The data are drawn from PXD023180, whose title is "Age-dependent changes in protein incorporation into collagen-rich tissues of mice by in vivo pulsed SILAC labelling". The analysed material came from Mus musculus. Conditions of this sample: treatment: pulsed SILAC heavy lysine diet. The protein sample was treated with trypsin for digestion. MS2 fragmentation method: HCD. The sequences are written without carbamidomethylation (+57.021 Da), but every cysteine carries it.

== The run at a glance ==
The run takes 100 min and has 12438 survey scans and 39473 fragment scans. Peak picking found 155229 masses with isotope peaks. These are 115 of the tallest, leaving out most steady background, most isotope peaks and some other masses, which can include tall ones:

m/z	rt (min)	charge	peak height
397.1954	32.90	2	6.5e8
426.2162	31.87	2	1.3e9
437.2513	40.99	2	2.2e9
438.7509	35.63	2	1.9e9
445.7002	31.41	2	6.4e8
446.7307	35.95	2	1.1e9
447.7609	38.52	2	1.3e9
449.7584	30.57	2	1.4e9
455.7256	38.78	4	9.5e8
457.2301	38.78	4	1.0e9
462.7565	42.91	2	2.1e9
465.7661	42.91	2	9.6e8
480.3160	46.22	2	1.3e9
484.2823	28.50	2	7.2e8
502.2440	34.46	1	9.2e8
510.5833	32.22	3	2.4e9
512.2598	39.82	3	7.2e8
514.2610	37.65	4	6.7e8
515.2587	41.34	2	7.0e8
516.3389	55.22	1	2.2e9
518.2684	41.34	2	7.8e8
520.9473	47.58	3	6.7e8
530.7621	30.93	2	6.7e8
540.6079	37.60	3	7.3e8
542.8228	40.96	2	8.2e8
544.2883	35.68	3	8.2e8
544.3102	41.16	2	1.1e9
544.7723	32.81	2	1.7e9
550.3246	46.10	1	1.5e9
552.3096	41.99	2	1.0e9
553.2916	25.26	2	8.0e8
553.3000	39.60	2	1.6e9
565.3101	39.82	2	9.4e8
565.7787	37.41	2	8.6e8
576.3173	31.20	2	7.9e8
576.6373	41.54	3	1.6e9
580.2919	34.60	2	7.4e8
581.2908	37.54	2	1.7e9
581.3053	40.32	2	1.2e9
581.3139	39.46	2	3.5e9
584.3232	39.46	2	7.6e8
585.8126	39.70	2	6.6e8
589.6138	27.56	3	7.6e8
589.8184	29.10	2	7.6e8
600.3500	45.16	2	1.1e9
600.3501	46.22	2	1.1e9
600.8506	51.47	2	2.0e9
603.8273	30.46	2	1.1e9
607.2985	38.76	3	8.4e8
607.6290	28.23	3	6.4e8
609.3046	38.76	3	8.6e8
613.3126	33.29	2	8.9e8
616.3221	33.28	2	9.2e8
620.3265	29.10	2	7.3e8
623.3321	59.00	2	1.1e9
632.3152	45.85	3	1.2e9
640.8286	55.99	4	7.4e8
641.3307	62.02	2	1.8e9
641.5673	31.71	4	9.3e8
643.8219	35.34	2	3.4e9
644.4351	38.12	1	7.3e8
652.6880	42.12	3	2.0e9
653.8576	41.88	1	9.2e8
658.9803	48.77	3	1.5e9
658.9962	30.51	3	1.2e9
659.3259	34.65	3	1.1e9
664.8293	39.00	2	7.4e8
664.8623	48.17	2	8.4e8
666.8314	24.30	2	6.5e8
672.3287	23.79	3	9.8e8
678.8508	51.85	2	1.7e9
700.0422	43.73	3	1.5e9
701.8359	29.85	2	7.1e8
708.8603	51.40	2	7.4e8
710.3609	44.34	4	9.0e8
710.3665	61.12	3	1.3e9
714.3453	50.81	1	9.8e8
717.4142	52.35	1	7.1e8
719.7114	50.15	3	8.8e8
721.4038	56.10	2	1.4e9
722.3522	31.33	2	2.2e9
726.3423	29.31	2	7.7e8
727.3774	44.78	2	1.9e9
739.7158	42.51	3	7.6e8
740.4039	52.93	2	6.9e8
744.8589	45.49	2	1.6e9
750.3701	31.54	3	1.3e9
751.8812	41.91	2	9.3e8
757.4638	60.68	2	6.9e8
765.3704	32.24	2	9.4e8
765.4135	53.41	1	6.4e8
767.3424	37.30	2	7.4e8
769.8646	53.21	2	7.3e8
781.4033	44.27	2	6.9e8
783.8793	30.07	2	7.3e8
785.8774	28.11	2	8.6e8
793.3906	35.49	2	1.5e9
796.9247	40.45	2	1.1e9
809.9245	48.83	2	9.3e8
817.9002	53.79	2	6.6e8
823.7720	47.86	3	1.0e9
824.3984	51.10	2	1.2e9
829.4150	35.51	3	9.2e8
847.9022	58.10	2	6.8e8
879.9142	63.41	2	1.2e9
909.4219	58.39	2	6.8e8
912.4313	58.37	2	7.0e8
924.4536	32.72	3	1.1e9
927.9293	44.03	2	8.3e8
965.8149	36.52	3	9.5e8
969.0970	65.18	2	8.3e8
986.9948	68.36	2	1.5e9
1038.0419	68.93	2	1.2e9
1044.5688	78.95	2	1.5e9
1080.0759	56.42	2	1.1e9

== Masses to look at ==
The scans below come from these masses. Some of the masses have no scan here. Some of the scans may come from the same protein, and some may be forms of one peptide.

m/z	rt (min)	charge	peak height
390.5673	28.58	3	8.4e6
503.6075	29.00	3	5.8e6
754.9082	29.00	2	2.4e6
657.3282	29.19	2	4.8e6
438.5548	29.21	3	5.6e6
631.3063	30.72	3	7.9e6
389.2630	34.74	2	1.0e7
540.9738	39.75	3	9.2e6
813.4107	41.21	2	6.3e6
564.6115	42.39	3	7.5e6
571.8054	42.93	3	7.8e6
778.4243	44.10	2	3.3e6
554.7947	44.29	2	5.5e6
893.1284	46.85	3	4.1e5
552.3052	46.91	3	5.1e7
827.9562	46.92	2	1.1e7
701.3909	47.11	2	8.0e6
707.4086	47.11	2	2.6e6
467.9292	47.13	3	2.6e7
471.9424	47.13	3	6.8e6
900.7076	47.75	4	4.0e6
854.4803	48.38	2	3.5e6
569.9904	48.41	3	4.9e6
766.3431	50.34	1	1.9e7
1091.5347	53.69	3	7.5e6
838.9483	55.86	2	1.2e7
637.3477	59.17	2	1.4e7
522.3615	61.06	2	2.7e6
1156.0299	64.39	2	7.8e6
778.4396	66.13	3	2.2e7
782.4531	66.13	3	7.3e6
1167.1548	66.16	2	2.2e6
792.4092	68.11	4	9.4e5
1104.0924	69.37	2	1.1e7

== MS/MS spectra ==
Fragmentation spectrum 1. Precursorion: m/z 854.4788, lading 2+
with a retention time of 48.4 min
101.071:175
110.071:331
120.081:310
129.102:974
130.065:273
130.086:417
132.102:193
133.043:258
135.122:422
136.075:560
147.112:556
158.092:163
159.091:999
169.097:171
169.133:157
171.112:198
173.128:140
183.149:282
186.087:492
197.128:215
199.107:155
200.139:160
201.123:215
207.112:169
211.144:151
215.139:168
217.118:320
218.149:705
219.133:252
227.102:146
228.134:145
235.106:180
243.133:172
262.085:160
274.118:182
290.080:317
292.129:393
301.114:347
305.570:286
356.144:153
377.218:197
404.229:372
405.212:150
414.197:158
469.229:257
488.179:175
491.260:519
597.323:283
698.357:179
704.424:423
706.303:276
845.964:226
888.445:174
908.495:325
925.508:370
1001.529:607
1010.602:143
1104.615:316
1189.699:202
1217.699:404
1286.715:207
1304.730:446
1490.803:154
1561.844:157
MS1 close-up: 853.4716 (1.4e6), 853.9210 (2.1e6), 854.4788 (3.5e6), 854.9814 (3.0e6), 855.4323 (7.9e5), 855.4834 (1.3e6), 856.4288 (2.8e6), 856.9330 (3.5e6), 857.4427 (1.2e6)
Proposed peptide: NADIAGRPLPVISWAK
Probability: 99%
Peaks accounted for:
y1-18: 129.102
y1-17: 130.086
y1: 147.112
a2: 158.092
imm W: 159.091
int(PV-28): 169.133
int(PL-28): 183.149
b2: 186.087
int(PV): 197.128
y2-18: 200.139
y2-17: 201.123
int(PL): 211.144
y2: 218.149
int(SW): 274.118
b3: 301.114
y3: 404.229
b4: 414.197
y4: 491.260
b7: 698.357
y13(2+): 704.424
prec-17(2+): 845.964
b9: 908.495
y9: 1010.602
b11: 1104.615
a12: 1189.699
b12: 1217.699
b13-18: 1286.715
b13: 1304.730
b14: 1490.803
b15: 1561.844

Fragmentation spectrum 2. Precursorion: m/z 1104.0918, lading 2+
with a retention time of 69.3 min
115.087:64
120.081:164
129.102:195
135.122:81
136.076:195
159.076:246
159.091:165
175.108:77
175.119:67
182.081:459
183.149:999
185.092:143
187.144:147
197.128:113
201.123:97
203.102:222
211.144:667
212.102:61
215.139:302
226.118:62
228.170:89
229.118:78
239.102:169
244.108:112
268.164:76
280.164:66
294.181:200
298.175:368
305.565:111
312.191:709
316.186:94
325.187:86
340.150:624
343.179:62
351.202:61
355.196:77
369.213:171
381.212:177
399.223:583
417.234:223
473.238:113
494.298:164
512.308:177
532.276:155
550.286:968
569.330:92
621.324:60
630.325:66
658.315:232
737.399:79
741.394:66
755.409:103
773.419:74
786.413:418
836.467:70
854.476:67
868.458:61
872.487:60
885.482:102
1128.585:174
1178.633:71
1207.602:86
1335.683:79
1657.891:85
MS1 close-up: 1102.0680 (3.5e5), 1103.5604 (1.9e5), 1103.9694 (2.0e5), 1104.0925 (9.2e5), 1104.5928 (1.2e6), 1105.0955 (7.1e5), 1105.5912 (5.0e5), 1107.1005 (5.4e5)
Proposed peptide: TTITIGWVKPLFDGGAPITGY
Probability: 99%
Peaks accounted for:
imm F: 120.081
imm Y: 136.076
int(TG): 159.076
imm W: 159.091
a2: 175.108
y1: 182.081
int(PL-28): 183.149
b2-18: 185.092
int(TI-28): 187.144
int(TI-18): 197.128
b2: 203.102
int(PL): 211.144
int(TI): 215.139
int(GAP): 226.118
int(VK): 228.170
y2: 239.102
int(GW): 244.108
int(PIT-18): 294.181
b3-18: 298.175
int(PIT): 312.191
b3: 316.186
y3: 340.150
int(GWV): 343.179
int(PITG): 369.213
b4-18: 399.223
b4: 417.234
int(PLFD): 473.238
b5-18: 512.308
y5-18: 532.276
y5: 550.286
b6-18: 569.330
y6: 621.324
b7-18: 755.409
b7: 773.419
b8-18: 854.476
b8: 872.487
y12: 1207.602
y13: 1335.683
b16: 1657.891

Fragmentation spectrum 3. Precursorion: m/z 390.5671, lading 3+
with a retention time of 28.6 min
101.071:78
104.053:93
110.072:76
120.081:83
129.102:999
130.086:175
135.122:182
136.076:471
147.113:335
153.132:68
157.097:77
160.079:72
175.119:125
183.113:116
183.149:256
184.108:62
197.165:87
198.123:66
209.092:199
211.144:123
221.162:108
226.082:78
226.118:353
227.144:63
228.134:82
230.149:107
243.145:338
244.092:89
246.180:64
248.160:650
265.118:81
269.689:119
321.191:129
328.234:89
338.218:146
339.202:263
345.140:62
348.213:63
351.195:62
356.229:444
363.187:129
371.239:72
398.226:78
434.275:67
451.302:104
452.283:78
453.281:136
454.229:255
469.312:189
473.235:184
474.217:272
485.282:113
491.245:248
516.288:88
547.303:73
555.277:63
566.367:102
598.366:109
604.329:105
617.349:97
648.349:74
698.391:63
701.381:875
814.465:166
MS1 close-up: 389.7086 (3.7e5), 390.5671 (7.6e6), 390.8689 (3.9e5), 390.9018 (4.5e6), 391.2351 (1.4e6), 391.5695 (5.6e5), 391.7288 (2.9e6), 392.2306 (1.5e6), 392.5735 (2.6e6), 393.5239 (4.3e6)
Proposed peptide: LNKIPIQDTK
Probability: 99%
Peaks accounted for:
imm Q: 101.071
y1-18: 129.102
y1-17: 130.086
y1: 147.113
int(IP-28): 183.149
int(IP): 211.144
b2: 228.134
y2-18: 230.149
int(NK): 243.145
int(QD): 244.092
y2: 248.160
a3: 328.234
b3-18: 338.218
b3-17: 339.202
int(QDT): 345.140
y6(2+): 351.195
b3: 356.229
y3: 363.187
b4-18: 451.302
b4-17: 452.283
int(NKIP): 453.281
int(PIQD): 454.229
b4: 469.312
y4-18: 473.235
y4-17: 474.217
y4: 491.245
int(PIQDT): 555.277
b5: 566.367
y5: 604.329
y6: 701.381
y7: 814.465

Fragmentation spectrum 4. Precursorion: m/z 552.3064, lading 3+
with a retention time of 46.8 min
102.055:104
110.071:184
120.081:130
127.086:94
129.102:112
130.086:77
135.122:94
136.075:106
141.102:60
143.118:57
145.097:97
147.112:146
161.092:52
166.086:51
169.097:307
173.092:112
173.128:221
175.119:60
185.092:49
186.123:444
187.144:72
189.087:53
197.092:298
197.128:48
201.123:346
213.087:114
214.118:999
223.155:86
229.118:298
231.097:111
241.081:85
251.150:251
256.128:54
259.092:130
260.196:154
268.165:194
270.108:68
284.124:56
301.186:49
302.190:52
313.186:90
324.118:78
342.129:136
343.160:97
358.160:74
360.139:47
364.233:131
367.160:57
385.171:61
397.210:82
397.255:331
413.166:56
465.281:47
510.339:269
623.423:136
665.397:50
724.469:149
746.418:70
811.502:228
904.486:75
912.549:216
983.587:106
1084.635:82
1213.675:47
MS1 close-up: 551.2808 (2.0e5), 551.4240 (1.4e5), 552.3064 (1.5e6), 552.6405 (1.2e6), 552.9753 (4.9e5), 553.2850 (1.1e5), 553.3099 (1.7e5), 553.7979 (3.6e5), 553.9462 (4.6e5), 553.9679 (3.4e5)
Proposed peptide: VNVEETATSTILHIK
Probability: 99%
Peaks accounted for:
imm E: 102.055
imm H: 110.071
y1-18: 129.102
y1-17: 130.086
int(TA-28): 145.097
y1: 147.112
int(TS-28): 161.092
int(TA): 173.092
a2: 186.123
int(TS): 189.087
b2-17: 197.092
int(VE-28): 201.123
int(ET-18): 213.087
b2: 214.118
int(LH-28): 223.155
int(VE): 229.118
int(ET): 231.097
int(EE-18): 241.081
int(LH): 251.150
int(EE): 259.092
y2: 260.196
b3: 313.186
int(EET-18): 342.129
int(NVE): 343.160
int(VEE): 358.160
int(EET): 360.139
int(ILH): 364.233
y3: 397.255
int(TILH): 465.281
y4: 510.339
y5: 623.423
y6: 724.469
y7: 811.502
y8: 912.549
y9: 983.587
y10: 1084.635
y11: 1213.675

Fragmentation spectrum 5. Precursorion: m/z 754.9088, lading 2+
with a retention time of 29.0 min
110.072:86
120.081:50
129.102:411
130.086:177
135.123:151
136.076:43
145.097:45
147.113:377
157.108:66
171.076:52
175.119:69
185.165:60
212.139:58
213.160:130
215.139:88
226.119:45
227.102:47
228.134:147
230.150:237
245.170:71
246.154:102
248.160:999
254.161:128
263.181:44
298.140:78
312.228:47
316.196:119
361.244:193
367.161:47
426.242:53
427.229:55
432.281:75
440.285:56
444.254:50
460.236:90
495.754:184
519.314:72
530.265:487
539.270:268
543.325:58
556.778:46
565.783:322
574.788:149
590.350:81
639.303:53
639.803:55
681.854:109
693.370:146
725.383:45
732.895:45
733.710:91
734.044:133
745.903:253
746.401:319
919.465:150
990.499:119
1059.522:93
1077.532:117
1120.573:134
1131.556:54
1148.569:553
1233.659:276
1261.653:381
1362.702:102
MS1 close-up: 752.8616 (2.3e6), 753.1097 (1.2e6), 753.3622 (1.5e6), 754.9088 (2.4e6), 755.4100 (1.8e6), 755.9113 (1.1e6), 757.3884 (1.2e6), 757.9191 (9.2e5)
Proposed peptide: RPGPPSTPEASAITK
Probability: 99%
Peaks accounted for:
y1-18: 129.102
y1-17: 130.086
y1: 147.113
int(IT): 215.139
int(PE): 227.102
y2-18: 230.150
y2: 248.160
b2: 254.161
int(PEA): 298.140
y3: 361.244
y4: 432.281
b9(2+): 460.236
b10(2+): 495.754
y5: 519.314
b11-18(2+): 530.265
b11(2+): 539.270
b12-18(2+): 565.783
b12(2+): 574.788
y6: 590.350
b14(2+): 681.854
b7: 693.370
prec-18(2+): 745.903
prec-17(2+): 746.401
b9: 919.465
b10: 990.499
b11-18: 1059.522
b11: 1077.532
a12: 1120.573
b12: 1148.569
a13: 1233.659
b13: 1261.653
b14: 1362.702

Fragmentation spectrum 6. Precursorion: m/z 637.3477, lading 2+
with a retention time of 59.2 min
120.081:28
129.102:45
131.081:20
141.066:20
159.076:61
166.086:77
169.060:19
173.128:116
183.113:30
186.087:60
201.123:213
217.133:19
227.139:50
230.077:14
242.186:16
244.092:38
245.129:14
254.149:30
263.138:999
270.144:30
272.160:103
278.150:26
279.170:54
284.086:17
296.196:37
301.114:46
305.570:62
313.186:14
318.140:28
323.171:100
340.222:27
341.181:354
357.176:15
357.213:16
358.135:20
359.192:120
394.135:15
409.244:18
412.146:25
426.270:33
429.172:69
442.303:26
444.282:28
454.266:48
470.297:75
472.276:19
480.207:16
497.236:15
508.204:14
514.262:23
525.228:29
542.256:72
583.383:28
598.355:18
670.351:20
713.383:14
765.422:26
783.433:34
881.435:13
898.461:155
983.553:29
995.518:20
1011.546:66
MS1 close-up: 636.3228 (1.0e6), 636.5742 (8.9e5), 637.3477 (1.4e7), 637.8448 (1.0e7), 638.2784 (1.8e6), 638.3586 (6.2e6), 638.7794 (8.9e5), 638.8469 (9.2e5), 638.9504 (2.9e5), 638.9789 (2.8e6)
Proposed peptide: ANDQLKIDIPF
Probability: 90%
Peaks accounted for:
imm F: 120.081
y1: 166.086
b2-17: 169.060
b2: 186.087
int(ND): 230.077
int(LK): 242.186
int(DQ): 244.092
y2-18: 245.129
y2: 263.138
b3-17: 284.086
b3: 301.114
int(DQL): 357.176
int(KID): 357.213
int(NDQ): 358.135
b4-17: 412.146
b4: 429.172
int(LKID): 470.297
a5: 514.262
b5-17: 525.228
b5: 542.256
b6: 670.351
b7-18: 765.422
b7: 783.433
b8-17: 881.435
b8: 898.461
a9: 983.553
b9: 1011.546

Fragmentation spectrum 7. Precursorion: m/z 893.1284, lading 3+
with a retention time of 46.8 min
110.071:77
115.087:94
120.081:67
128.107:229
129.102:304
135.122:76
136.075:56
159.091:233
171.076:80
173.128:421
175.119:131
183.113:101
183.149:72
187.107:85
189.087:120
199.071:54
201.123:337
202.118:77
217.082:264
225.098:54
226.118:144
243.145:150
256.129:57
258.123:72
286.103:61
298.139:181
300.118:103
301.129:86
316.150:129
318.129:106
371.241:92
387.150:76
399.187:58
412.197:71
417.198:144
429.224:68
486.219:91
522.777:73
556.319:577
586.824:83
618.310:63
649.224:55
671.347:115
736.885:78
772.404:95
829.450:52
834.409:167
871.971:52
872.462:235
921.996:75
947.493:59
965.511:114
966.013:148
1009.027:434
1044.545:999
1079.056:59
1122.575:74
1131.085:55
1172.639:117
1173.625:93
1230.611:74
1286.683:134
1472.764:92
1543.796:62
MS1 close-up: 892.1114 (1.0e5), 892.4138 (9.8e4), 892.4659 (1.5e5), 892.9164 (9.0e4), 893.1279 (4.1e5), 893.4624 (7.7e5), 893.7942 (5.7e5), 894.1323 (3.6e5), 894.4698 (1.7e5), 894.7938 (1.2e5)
Proposed peptide: VTDTSRSSVSLAWNKPIYDGGAPVR with an M+1 precursor
Probability: 99%
Peaks accounted for:
imm Y: 136.075
imm W: 159.091
int(TS-18): 171.076
a2: 173.128
y1: 175.119
b2-18: 183.113
int(SV): 187.107
int(TS): 189.087
int(TD-18): 199.071
b2: 201.123
int(TD): 217.082
int(GAP): 226.118
int(NK): 243.145
int(AW): 258.123
b3-18: 298.139
int(TDT-18): 300.118
int(WN): 301.129
b3: 316.150
int(TDT): 318.129
y3: 371.241
b4-18: 399.187
b4: 417.198
int(WNK): 429.224
b5-18: 486.219
y10(2+): 522.777
y6: 556.319
y11(2+): 586.824
y7: 671.347
y13(2+): 736.885
y14(2+): 772.404
y16(2+): 872.462
b17(2+): 921.996
y9: 947.493
y18(2+): 965.511
y18(2+) 13C: 966.013
y19(2+): 1009.027
y10: 1044.545
y11: 1172.639
y12: 1286.683
y13: 1472.764
y14: 1543.796

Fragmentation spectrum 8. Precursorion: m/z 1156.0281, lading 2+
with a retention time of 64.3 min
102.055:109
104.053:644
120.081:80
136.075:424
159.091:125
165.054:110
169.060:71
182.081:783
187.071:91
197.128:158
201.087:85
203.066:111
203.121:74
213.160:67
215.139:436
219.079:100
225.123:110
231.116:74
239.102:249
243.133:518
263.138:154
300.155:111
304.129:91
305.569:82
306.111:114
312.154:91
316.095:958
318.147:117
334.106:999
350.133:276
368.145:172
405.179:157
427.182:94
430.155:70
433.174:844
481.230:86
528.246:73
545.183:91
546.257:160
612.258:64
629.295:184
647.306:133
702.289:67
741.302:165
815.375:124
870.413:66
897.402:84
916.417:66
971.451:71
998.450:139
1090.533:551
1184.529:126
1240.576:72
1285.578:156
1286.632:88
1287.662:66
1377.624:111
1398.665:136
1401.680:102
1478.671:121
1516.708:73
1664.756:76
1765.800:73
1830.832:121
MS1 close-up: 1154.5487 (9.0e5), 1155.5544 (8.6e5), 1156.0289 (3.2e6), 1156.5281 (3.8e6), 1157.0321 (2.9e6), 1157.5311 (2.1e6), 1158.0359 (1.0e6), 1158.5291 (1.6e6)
Proposed peptide: DSMVLTWTRPVDDGGAEIEGY
Probability: 99%
Peaks accounted for:
imm E: 102.055
imm M: 104.053
imm Y: 136.075
imm W: 159.091
int(EG-18): 169.060
y1: 182.081
int(EG): 187.071
int(PV): 197.128
int(AE): 201.087
b2: 203.066
int(MV-28): 203.121
int(VL): 213.160
int(LT): 215.139
int(SM): 219.079
int(EI-18): 225.123
int(MV): 231.116
y2: 239.102
int(EI): 243.133
int(IEG): 300.155
a3: 306.111
int(PVD): 312.154
b3-18: 316.095
int(SMV): 318.147
b3: 334.106
y3-18: 350.133
y3: 368.145
a4: 405.179
int(PVDD): 427.182
b4: 433.174
y4: 481.230
b5-18: 528.246
b5: 546.257
b6-18: 629.295
b6: 647.306
b7-18: 815.375
b8-18: 916.417
b9: 1090.533
y13: 1377.624
b12: 1401.680
y14: 1478.671
b13: 1516.708
y15: 1664.756
y16: 1765.800
b17: 1830.832

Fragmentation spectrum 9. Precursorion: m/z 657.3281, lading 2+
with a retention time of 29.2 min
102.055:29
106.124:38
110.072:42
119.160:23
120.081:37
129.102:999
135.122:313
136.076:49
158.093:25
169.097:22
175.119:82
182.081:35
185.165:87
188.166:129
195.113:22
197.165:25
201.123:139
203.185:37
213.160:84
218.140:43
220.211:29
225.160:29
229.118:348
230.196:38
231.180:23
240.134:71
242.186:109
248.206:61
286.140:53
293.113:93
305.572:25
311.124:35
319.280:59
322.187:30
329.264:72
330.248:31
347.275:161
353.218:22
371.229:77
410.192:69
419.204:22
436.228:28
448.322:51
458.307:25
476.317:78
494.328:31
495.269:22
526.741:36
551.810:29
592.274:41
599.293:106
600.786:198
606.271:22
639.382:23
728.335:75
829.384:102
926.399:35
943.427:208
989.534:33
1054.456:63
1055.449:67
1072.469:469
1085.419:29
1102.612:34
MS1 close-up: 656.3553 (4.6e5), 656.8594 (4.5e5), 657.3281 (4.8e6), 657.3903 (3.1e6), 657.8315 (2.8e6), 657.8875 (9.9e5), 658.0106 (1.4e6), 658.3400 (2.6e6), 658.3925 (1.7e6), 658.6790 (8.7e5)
Proposed peptide: LKENTEYNFR
Probability: 99%
Peaks accounted for:
imm E: 102.055
imm F: 120.081
imm Y: 136.076
y1-17: 158.093
y1: 175.119
b2-17: 225.160
b2: 242.186
y2: 322.187
b3-18: 353.218
b3: 371.229
y3-17: 419.204
y3: 436.228
y9-17(2+): 592.274
y4: 599.293
y9(2+): 600.786
y5: 728.335
y6: 829.384
y7-17: 926.399
y7: 943.427
y8-18: 1054.456
y8-17: 1055.449
y8: 1072.469

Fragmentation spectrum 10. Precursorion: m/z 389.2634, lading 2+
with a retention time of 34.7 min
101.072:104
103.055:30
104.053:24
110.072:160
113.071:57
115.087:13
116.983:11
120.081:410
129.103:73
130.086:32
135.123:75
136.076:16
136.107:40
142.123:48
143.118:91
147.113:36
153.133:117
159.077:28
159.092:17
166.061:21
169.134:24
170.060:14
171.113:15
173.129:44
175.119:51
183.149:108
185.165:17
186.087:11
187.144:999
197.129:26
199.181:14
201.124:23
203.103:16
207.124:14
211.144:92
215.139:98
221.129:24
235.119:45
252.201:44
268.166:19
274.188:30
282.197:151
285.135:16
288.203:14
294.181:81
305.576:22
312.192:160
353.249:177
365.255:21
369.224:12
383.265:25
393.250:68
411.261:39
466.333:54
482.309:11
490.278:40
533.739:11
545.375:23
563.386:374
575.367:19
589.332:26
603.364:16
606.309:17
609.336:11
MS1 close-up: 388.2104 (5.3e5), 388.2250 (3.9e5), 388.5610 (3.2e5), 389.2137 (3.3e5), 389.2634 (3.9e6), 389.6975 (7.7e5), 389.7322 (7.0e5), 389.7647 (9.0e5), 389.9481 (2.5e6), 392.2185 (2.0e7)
Proposed peptide: TIPITVK[Label:13C(6)]
Probability: 99%
Peaks accounted for:
y1-18: 135.123
y1-17: 136.107
y1: 153.133
int(TV-28): 173.129
int(IP-28): 183.149
a2: 187.144
b2-18: 197.129
int(TV): 201.124
int(IP): 211.144
b2: 215.139
y2: 252.201
y5(2+): 282.197
b3-18: 294.181
b3: 312.192
y3: 353.249
int(PITV): 411.261
y4: 466.333
y5-18: 545.375
y5: 563.386

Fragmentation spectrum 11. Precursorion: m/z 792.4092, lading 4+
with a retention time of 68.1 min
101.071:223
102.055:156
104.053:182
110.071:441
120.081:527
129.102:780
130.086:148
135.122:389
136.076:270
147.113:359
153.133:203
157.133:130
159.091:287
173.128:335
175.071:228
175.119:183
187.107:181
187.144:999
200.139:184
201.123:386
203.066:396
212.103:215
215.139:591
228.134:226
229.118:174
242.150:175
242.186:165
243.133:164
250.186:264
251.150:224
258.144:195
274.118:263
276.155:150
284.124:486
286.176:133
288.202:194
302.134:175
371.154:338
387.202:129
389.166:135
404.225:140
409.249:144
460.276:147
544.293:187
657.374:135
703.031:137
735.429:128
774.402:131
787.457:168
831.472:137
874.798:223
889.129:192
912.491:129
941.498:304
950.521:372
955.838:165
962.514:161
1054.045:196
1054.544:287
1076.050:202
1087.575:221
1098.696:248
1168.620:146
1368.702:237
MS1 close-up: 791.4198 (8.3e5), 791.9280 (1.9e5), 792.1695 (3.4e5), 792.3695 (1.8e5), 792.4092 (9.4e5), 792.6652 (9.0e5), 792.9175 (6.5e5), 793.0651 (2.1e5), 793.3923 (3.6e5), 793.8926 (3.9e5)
Proposed peptide: DSVSLSWLKPEHDGGSRIIHYVVEALEK with an M+2 precursor
Probability: 90%
Peaks accounted for:
imm E: 102.055
imm H: 110.071
y1-18: 129.102
y1-17: 130.086
imm Y: 136.076
y1: 147.113
imm W: 159.091
a2: 175.071
b2: 203.066
y2-18: 258.144
y2: 276.155
b3-18: 284.124
b3: 302.134
b4-18: 371.154
int(LSW): 387.202
b4: 389.166
y4: 460.276
y9(2+): 544.293
y11(2+): 657.374
y12(2+): 735.429
y7: 787.457
y8: 950.521
y9: 1087.575

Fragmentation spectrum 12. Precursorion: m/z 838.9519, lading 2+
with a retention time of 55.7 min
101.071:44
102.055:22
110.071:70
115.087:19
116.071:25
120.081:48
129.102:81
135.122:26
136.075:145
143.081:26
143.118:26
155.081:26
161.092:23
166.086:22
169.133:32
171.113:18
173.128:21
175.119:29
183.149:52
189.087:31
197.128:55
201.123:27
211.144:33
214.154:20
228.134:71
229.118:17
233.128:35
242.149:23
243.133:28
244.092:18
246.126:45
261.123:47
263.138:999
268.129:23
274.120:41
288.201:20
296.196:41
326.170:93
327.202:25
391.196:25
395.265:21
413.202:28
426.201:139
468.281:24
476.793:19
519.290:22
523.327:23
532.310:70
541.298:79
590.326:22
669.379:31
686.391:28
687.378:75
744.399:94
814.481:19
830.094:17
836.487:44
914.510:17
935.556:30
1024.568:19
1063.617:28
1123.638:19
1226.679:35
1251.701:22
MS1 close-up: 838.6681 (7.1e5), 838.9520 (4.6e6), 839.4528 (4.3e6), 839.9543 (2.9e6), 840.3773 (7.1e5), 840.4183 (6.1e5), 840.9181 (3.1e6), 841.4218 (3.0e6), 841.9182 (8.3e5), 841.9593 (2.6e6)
Proposed peptide: STPLDSKPVVVQYPF
Probability: 50%
Peaks accounted for:
imm Q: 101.071
imm F: 120.081
imm Y: 136.075
a2: 161.092
y1: 166.086
int(PV-28): 169.133
int(PL-28): 183.149
b2: 189.087
int(PV): 197.128
int(LD-28): 201.123
int(PL): 211.144
int(VQ): 228.134
int(LD): 229.118
int(YP-28): 233.128
int(YP): 261.123
y2: 263.138
b3-18: 268.129
int(PVV): 296.196
int(PLD): 326.170
int(VVQ): 327.202
int(VQY): 391.196
int(PVVV): 395.265
int(PLDS): 413.202
y3: 426.201
int(PVVVQ): 523.327
int(PLDSK): 541.298
int(PVVVQY): 686.391
y12-18(2+): 687.378
b10: 1024.568
b11: 1123.638
b12: 1251.701

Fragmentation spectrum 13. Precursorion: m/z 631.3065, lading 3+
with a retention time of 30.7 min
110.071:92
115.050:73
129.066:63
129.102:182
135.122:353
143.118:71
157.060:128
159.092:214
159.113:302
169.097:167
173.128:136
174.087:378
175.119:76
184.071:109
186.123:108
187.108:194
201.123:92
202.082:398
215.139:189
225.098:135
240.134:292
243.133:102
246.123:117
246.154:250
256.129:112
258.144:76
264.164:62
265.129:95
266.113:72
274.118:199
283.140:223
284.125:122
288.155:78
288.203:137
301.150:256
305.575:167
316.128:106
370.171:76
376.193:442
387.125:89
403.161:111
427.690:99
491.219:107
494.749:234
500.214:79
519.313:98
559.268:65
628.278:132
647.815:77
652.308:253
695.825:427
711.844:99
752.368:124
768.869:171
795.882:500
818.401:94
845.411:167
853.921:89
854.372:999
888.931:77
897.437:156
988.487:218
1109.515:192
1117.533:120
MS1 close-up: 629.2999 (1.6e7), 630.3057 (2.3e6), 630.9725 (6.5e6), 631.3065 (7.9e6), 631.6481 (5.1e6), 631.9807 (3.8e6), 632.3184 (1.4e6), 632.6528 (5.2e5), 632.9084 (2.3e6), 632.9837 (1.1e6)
Proposed peptide: no confident match

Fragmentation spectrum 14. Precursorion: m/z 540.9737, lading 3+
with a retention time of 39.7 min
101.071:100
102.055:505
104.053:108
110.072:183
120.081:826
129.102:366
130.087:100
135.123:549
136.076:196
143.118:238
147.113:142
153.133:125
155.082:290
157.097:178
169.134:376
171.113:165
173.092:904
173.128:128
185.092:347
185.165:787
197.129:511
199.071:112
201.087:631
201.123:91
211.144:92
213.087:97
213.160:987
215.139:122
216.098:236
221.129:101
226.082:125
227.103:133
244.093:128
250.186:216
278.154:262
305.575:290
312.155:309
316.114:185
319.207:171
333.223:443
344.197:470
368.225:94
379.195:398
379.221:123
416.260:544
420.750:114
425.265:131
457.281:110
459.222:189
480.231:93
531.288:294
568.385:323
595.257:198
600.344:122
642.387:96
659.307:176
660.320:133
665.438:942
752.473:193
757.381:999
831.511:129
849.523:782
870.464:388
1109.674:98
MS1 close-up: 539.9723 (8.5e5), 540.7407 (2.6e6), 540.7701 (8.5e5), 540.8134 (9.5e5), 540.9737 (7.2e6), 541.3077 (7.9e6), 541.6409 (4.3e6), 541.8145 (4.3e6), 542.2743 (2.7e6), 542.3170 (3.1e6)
Proposed peptide: AEDPVFLPSPPSK[Label:13C(6)]PK[Label:13C(6)]
Probability: 99%
Peaks accounted for:
imm E: 102.055
imm F: 120.081
y1-18: 135.123
y1: 153.133
a2: 173.092
b2: 201.087
y2: 250.186
int(DPV): 312.155
b3: 316.114
int(PSK[Label:13C(6)]): 319.207
y6(2+): 333.223
int(PVF): 344.197
y7-17(2+): 368.225
int(PSPP): 379.195
y8-18(2+): 416.260
y8(2+): 425.265
int(PVFL): 457.281
int(DPVF): 459.222
y5: 568.385
int(PSPPSK[Label:13C(6)]): 600.344
b6: 659.307
y6: 665.438
y7: 752.473
y8-18: 831.511
y8: 849.523
y10: 1109.674

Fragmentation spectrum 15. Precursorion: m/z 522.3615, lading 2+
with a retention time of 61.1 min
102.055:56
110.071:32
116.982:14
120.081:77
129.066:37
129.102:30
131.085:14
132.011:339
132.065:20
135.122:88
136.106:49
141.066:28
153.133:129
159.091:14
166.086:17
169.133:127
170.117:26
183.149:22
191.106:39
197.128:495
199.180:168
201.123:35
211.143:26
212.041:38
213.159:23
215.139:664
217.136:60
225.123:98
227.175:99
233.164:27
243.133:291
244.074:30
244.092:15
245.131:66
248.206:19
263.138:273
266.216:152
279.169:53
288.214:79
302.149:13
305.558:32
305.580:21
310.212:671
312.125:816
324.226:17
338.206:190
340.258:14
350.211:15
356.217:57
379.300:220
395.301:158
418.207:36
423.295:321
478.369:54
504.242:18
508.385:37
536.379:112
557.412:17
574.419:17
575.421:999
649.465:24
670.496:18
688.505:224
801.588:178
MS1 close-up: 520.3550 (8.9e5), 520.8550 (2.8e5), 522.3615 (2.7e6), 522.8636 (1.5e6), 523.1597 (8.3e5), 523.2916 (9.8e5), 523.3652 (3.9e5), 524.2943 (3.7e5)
Proposed peptide: ELLLPVLIK[Label:13C(6)]
Probability: 99%
Peaks accounted for:
a1: 102.055
y1-18: 135.122
y1-17: 136.106
y1: 153.133
int(PV-28): 169.133
int(LP-28): 183.149
int(PV): 197.128
int(LL-28): 199.180
int(LP): 211.143
int(VL): 213.159
a2: 215.139
b2-18: 225.123
int(LL): 227.175
b2: 243.133
y2-18: 248.206
y2: 266.216
y5(2+): 288.214
int(LPV): 310.212
int(LLP): 324.226
b3-18: 338.206
int(LLL): 340.258
b3: 356.217
y3: 379.300
int(LLPV): 423.295
y4: 478.369
y5: 575.421
y6: 688.505
y7: 801.588

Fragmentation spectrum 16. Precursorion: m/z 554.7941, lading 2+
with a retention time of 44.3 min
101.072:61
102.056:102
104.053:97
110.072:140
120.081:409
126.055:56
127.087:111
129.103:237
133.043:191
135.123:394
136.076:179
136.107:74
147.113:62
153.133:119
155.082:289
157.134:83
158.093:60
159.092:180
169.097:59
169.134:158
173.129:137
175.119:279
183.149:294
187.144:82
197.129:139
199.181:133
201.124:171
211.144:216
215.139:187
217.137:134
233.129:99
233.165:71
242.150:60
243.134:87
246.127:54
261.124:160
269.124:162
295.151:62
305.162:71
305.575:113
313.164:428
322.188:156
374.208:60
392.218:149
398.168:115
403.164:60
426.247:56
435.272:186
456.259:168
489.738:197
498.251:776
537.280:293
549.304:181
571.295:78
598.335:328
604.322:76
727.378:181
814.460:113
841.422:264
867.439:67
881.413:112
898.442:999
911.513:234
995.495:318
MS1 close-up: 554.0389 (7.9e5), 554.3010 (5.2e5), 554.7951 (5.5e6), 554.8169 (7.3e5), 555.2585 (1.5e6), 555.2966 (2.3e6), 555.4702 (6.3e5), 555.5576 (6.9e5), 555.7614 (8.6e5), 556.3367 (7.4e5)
Proposed peptide: LPGNEYIFR
Probability: 99%
Peaks accounted for:
imm E: 102.056
imm F: 120.081
int(PG-28): 127.087
imm Y: 136.076
int(PG): 155.082
y1-17: 158.093
y1: 175.119
a2: 183.149
b2: 211.144
int(PGN): 269.124
y2-17: 305.162
y2: 322.188
int(PGNE): 398.168
y3: 435.272
y8-17(2+): 489.738
y8(2+): 498.251
y4: 598.335
y5: 727.378
y6: 841.422
y7-17: 881.413
y7: 898.442
y8: 995.495

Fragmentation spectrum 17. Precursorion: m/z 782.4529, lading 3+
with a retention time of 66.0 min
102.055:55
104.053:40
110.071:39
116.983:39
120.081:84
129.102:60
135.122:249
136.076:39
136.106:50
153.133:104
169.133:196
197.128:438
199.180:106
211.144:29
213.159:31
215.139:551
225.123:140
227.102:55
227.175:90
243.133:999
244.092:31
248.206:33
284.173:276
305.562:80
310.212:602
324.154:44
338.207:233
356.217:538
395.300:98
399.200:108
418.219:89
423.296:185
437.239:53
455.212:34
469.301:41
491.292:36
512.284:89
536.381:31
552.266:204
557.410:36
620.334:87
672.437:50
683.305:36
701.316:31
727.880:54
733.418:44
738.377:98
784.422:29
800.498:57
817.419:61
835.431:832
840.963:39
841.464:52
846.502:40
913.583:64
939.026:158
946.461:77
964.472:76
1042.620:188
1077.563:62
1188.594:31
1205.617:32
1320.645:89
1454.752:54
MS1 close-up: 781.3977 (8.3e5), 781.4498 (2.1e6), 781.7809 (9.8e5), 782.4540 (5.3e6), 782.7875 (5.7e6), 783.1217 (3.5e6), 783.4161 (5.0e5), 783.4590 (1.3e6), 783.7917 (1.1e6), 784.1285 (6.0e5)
Against scan 15, this peptide measures about 1301.63 Da heavier. Recurring here: that scan's b2, b3 and y1. Moved by the same mass, divided by the ion's charge: that scan's y5(2+) to 939.026 (y16(2+) here).
Proposed peptide: ELLLPVLIK[Label:13C(6)]DQLEPPEIDMK[Label:13C(6)]
Probability: 99%
Peaks accounted for:
a1: 102.055
imm M: 104.053
y1-18: 135.122
y1-17: 136.106
y1: 153.133
int(PV-28): 169.133
int(PV): 197.128
int(LL-28): 199.180
int(LP): 211.144
int(VL): 213.159
a2: 215.139
b2-18: 225.123
int(EP): 227.102
int(LL): 227.175
b2: 243.133
int(DQ): 244.092
int(IK[Label:13C(6)]): 248.206
y2: 284.173
int(LPV): 310.212
int(EPP): 324.154
b3-18: 338.207
b3: 356.217
y3: 399.200
y7(2+): 418.219
int(LLPV): 423.296
int(LEPP): 437.239
int(PEID): 455.212
b4: 469.301
int(IK[Label:13C(6)]DQ): 491.292
y4: 512.284
int(PPEID): 552.266
int(PVLIK[Label:13C(6)]): 557.410
int(PVLIK[Label:13C(6)]D): 672.437
int(PPEIDM): 683.305
y12(2+): 727.880
y6: 738.377
y13(2+): 784.422
y7-18: 817.419
y7: 835.431
y14(2+): 840.963
y14(2+) 13C: 841.464
y16(2+): 939.026
y8-18: 946.461
y8: 964.472
y9: 1077.563
y10-17: 1188.594
y10: 1205.617
y11: 1320.645
y12: 1454.752

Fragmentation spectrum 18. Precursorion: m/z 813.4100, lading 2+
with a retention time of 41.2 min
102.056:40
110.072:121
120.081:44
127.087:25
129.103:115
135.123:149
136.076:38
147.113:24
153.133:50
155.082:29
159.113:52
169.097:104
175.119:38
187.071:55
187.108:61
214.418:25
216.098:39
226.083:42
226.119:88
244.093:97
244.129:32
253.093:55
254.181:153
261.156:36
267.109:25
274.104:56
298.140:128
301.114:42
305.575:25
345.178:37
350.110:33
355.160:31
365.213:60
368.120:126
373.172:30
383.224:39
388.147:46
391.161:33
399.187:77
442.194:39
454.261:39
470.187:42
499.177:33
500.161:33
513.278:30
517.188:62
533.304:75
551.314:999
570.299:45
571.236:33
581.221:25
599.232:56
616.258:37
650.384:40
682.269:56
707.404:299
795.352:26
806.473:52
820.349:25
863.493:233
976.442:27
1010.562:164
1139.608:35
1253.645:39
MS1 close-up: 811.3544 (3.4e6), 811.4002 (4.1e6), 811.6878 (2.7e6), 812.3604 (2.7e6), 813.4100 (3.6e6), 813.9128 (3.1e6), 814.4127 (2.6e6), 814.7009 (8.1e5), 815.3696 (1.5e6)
Proposed peptide: VSGENEFGVGVPAETK[Label:13C(6)]
Probability: 99%
Peaks accounted for:
imm E: 102.056
imm F: 120.081
y1-18: 135.123
y1: 153.133
a2: 159.113
b2-18: 169.097
int(GE): 187.071
b2: 187.108
int(EN-28): 216.098
int(EN-18): 226.083
b3-18: 226.119
int(EN): 244.093
b3: 244.129
y2: 254.181
int(SGE): 274.104
int(PAE): 298.140
int(GEN): 301.114
a4: 345.178
b4-18: 355.160
y3-18: 365.213
b4: 373.172
y3: 383.224
int(SGEN): 388.147
int(NEF): 391.161
int(PAET): 399.187
y4: 454.261
b5-17: 470.187
y5-18: 533.304
y5: 551.314
b6-17: 599.232
b6: 616.258
y6: 650.384
y7: 707.404
y8: 806.473
b8: 820.349
y9: 863.493
b10: 976.442
y10: 1010.562
y11: 1139.608
y12: 1253.645

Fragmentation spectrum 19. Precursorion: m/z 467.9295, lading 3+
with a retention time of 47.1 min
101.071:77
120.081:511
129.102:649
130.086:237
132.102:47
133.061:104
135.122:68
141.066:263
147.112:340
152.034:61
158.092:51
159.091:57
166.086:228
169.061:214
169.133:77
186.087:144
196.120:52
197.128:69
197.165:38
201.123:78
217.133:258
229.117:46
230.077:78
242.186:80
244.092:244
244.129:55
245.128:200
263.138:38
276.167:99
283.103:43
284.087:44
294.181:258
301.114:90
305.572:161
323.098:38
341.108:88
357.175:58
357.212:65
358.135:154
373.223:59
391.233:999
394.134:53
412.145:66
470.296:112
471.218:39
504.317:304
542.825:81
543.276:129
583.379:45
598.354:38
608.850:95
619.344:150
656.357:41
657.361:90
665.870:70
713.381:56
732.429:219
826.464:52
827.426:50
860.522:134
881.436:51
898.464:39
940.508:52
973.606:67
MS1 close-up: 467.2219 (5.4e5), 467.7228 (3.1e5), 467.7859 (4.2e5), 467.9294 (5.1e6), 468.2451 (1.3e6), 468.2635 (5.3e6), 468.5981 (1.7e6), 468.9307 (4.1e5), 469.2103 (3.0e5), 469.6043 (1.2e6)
Against scan 6, this peptide measures about 128.09 Da heavier. The peaks in common include scan 6's b2, b3 and b8. Shifted by that mass: that scan's y1 to 294.181 (y2 here), y2 to 391.233 (y3 here).
Proposed peptide: ANDQLKIDIPFK
Probability: 99%
Peaks accounted for:
imm Q: 101.071
imm F: 120.081
y1-18: 129.102
y1-17: 130.086
y1: 147.112
a2: 158.092
b2-17: 169.061
b2: 186.087
y3(2+): 196.120
int(ID-28): 201.123
int(PF-28): 217.133
int(ID): 229.117
int(ND): 230.077
int(LK): 242.186
int(DQ): 244.092
int(PF): 245.128
b3-18: 283.103
b3-17: 284.087
y2: 294.181
b3: 301.114
int(DQL): 357.175
int(KID): 357.212
int(NDQ): 358.135
y3-18: 373.223
y3: 391.233
b4-17: 412.145
int(LKID): 470.296
int(NDQL): 471.218
y4: 504.317
y9-17(2+): 542.825
y10(2+): 608.850
y5: 619.344
y11-17(2+): 657.361
y11(2+): 665.870
y6: 732.429
y7: 860.522
b8-17: 881.436
b8: 898.464
y8: 973.606

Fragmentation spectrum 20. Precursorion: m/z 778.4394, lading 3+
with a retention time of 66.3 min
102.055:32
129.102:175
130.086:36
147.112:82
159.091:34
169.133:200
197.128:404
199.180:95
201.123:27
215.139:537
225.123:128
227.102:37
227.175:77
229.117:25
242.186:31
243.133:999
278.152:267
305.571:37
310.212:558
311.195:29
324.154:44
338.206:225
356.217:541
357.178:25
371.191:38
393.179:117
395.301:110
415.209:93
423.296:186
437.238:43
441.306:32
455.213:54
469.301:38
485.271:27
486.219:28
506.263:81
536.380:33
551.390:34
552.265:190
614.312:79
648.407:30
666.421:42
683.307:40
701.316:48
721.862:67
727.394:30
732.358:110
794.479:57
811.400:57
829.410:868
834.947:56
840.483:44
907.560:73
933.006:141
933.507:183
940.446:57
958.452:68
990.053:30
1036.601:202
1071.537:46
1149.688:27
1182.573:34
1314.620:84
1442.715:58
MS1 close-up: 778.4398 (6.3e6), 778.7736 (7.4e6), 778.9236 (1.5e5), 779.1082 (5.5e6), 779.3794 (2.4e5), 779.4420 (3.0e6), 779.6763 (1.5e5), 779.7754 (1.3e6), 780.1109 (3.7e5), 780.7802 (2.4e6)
Against scan 17, the neutral mass is about 12.04 Da lighter. Shared peaks include that scan's b2, b3 and b4. Shifted by that mass, divided by the ion's charge: scan 17's y12 to 1442.715, y12(2+) to 721.862, y14(2+) to 834.947, y16(2+) to 933.006.
Proposed peptide: ELLLPVLIKDQLEPPEIDMK
Probability: 99%
Peaks accounted for:
a1: 102.055
y1-18: 129.102
y1-17: 130.086
y1: 147.112
int(PV-28): 169.133
int(PV): 197.128
int(LL-28): 199.180
int(ID-28): 201.123
a2: 215.139
b2-18: 225.123
int(EP): 227.102
int(LL): 227.175
int(ID): 229.117
int(IK): 242.186
b2: 243.133
y2: 278.152
int(LPV): 310.212
int(EPP): 324.154
b3-18: 338.206
b3: 356.217
int(DQL): 357.178
int(QLE): 371.191
y3: 393.179
y7(2+): 415.209
int(LLPV): 423.296
int(LEPP): 437.238
a4: 441.306
int(PEID): 455.213
b4: 469.301
int(IKDQ): 485.271
int(DQLE): 486.219
y4: 506.263
int(PVLIK): 551.390
int(PPEID): 552.265
int(PVLIKD): 666.421
int(PPEIDM): 683.307
y12(2+): 721.862
y6: 732.358
y7-18: 811.400
y7: 829.410
y14(2+): 834.947
y16(2+): 933.006
y16(2+) 13C: 933.507
y8-18: 940.446
y8: 958.452
y9: 1071.537
y10-17: 1182.573
y11: 1314.620
y12: 1442.715

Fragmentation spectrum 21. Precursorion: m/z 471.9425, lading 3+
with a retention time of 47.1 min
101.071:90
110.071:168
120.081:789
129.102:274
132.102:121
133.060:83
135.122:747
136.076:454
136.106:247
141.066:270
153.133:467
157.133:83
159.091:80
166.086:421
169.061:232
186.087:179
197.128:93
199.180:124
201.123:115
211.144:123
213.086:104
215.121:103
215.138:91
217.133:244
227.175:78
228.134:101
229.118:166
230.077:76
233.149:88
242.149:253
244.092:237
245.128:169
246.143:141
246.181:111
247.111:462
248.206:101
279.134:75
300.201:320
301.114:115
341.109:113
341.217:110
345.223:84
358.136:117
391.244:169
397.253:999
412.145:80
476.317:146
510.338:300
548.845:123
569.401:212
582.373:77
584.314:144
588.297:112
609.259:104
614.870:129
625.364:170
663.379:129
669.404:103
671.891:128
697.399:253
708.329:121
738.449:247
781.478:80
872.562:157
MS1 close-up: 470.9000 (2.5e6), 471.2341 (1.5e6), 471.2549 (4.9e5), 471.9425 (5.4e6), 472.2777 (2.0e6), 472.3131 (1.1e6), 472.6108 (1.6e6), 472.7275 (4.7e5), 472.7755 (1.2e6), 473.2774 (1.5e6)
Against scan 19, this peptide measures about 12.04 Da heavier. Recurring here: that scan's b2 and b3. Shifted by that mass, divided by the ion's charge: scan 19's y7 to 872.562, y10(2+) to 614.870, y11(2+) to 671.891.
Proposed peptide: ANDQLK[Label:13C(6)]IDIPFK[Label:13C(6)]
Probability: 99%
Peaks accounted for:
imm Q: 101.071
imm F: 120.081
y1-18: 135.122
y1-17: 136.106
y1: 153.133
b2-17: 169.061
b2: 186.087
y2: 300.201
b3: 301.114
int(NDQ): 358.136
y3: 397.253
b4-17: 412.145
int(LK[Label:13C(6)]ID): 476.317
y4: 510.338
y9-17(2+): 548.845
y10(2+): 614.870
y5: 625.364
y11-17(2+): 663.379
y11(2+): 671.891
y6: 738.449
y7: 872.562

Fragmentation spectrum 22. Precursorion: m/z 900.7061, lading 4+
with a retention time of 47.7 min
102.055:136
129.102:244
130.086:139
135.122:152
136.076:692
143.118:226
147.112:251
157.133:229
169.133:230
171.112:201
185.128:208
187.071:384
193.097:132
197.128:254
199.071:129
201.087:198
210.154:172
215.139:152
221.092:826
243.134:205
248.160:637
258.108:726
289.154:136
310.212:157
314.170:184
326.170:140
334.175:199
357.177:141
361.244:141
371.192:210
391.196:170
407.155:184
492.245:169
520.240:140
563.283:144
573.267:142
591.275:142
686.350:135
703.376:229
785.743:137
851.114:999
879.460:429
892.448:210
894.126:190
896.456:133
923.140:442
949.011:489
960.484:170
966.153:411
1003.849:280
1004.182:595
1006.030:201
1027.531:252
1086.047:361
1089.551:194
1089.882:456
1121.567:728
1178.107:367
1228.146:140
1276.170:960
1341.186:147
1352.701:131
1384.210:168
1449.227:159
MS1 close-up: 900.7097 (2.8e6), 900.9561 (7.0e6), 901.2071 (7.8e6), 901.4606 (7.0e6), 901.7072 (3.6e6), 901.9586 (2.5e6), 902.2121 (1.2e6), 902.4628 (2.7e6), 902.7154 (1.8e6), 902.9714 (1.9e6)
Against scan 5, the neutral mass is about 2090.99 Da heavier. Recurring here: scan 5's y1, y2 and y3.
Proposed peptide: YGIGEALESEPVIACNPYKRPGPPSTPEASAITK
Probability: 99%
Peaks accounted for:
imm E: 102.055
y1-18: 129.102
y1-17: 130.086
imm Y: 136.076
int(GI-28): 143.118
y1: 147.112
int(AL-28): 157.133
int(PV-28): 169.133
int(GI): 171.112
int(AL): 185.128
int(GE): 187.071
a2: 193.097
int(PV): 197.128
int(EA): 201.087
int(IT): 215.139
b2: 221.092
int(LE): 243.134
y2: 248.160
int(GEA): 258.108
int(PVI): 310.212
int(EAL): 314.170
int(EPV): 326.170
b3: 334.175
int(GIGE): 357.177
y3: 361.244
int(IGEA): 371.192
b4: 391.196
a5: 492.245
b5: 520.240
a6: 563.283
b6-18: 573.267
b6: 591.275
b7-18: 686.350
y22(3+): 785.743
y24(3+): 851.114
y25(3+): 894.126
prec-17(4+): 896.456
y26(3+): 923.140
y18(2+): 949.011
y27(3+): 966.153
y28(3+): 1003.849
y28(3+) 13C: 1004.182
y19(2+): 1006.030
y29(3+): 1027.531
y20(2+): 1086.047
y31(3+): 1089.551
y31(3+) 13C: 1089.882
y21(2+): 1121.567
y22(2+): 1178.107
y24(2+): 1276.170
y14: 1352.701
y26(2+): 1384.210

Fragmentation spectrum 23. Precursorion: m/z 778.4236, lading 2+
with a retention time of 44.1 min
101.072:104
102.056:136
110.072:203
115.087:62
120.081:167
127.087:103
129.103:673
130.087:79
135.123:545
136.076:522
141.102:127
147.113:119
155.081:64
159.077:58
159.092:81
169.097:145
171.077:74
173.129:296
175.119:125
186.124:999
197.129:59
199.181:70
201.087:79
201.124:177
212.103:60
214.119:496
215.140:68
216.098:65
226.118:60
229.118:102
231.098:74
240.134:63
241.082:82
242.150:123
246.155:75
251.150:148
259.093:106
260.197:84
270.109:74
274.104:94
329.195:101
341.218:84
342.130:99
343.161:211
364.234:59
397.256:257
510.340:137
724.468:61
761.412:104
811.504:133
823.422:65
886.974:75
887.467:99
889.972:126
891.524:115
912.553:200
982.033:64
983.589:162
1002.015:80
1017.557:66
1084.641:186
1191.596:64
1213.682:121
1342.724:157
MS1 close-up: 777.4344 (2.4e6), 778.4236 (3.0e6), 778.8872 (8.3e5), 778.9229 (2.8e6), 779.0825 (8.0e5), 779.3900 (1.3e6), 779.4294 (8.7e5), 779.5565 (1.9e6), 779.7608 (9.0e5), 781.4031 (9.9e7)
Compared with scan 4, this peptide measures about 99.06 Da lighter. Shared peaks include that scan's y3, y4, y6, y7, y8, y9, y10 and y11. Moved by the same mass: scan 4's b3 to 214.119 (b2 here).
Proposed peptide: NVEETATSTILHIK
Probability: 99%
Peaks accounted for:
imm E: 102.056
imm H: 110.072
y1-18: 129.103
y1-17: 130.087
y1: 147.113
a2: 186.124
b2: 214.119
y2: 260.197
b3: 343.161
int(ILH): 364.234
y3: 397.256
y4: 510.340
y6: 724.468
y7: 811.504
y8: 912.553
y9: 983.589
y10: 1084.641
y11: 1213.682
y12: 1342.724

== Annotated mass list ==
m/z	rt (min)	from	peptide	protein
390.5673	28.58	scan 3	LNKIPIQDTK	Ttn
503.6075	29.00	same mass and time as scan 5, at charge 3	RPGPPSTPEASAITK	Ttn
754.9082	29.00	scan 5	RPGPPSTPEASAITK	Ttn
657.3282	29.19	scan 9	LKENTEYNFR	Ttn
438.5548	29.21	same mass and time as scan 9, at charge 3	LKENTEYNFR	Ttn
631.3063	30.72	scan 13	no label	-
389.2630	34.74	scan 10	TIPITVK[Label:13C(6)]	Ttn
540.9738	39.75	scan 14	AEDPVFLPSPPSK[Label:13C(6)]PK[Label:13C(6)]	Ttn
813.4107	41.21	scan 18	VSGENEFGVGVPAETK[Label:13C(6)]	Ttn
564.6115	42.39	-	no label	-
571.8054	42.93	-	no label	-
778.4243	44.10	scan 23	NVEETATSTILHIK	Ttn
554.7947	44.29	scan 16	LPGNEYIFR	Ttn
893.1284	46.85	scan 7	VTDTSRSSVSLAWNKPIYDGGAPVR with an M+1 precursor	Ttn
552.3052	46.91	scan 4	VNVEETATSTILHIK	Ttn
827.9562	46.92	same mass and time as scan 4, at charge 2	VNVEETATSTILHIK	Ttn
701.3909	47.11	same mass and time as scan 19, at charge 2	ANDQLKIDIPFK	Ttn
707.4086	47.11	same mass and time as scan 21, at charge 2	ANDQLK[Label:13C(6)]IDIPFK[Label:13C(6)]	Ttn
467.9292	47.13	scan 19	ANDQLKIDIPFK	Ttn
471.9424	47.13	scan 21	ANDQLK[Label:13C(6)]IDIPFK[Label:13C(6)]	Ttn
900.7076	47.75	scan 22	YGIGEALESEPVIACNPYKRPGPPSTPEASAITK	Ttn
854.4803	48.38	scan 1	NADIAGRPLPVISWAK	Ttn
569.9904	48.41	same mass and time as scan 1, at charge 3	NADIAGRPLPVISWAK	Ttn
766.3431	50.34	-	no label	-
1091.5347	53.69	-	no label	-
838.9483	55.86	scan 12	STPLDSKPVVVQYPF (uncertain)	Ttn, if the peptide is right
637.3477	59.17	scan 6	ANDQLKIDIPF	Ttn
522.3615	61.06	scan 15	ELLLPVLIK[Label:13C(6)]	Ttn
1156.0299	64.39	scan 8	DSMVLTWTRPVDDGGAEIEGY	Ttn
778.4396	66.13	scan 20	ELLLPVLIKDQLEPPEIDMK	Ttn
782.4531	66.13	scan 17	ELLLPVLIK[Label:13C(6)]DQLEPPEIDMK[Label:13C(6)]	Ttn
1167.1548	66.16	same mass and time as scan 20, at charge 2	ELLLPVLIKDQLEPPEIDMK	Ttn
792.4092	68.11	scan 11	DSVSLSWLKPEHDGGSRIIHYVVEALEK with an M+2 precursor	Ttn
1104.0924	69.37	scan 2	TTITIGWVKPLFDGGAPITGY	Ttn

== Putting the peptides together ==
- Scans 1, 2, 3, 4, 5, 6, 7, 8, 9, 10, 11, 14, 15, 16, 17, 18, 19, 20, 21, 22 and 23: 19 peptides of Titin (Ttn, A2ASS6). These scans cover residues 26147-26161, 26343-26352, 26580-26586, 26656-26664, 26671-26725, 26800-26824, 26857-26866, 27197-27208, 27599-27614, 27866-27880, 27887-27907, 28140-28155, 28178-28205 and 28249-28268 of its 35213 residues. Scan 12 may belong here too.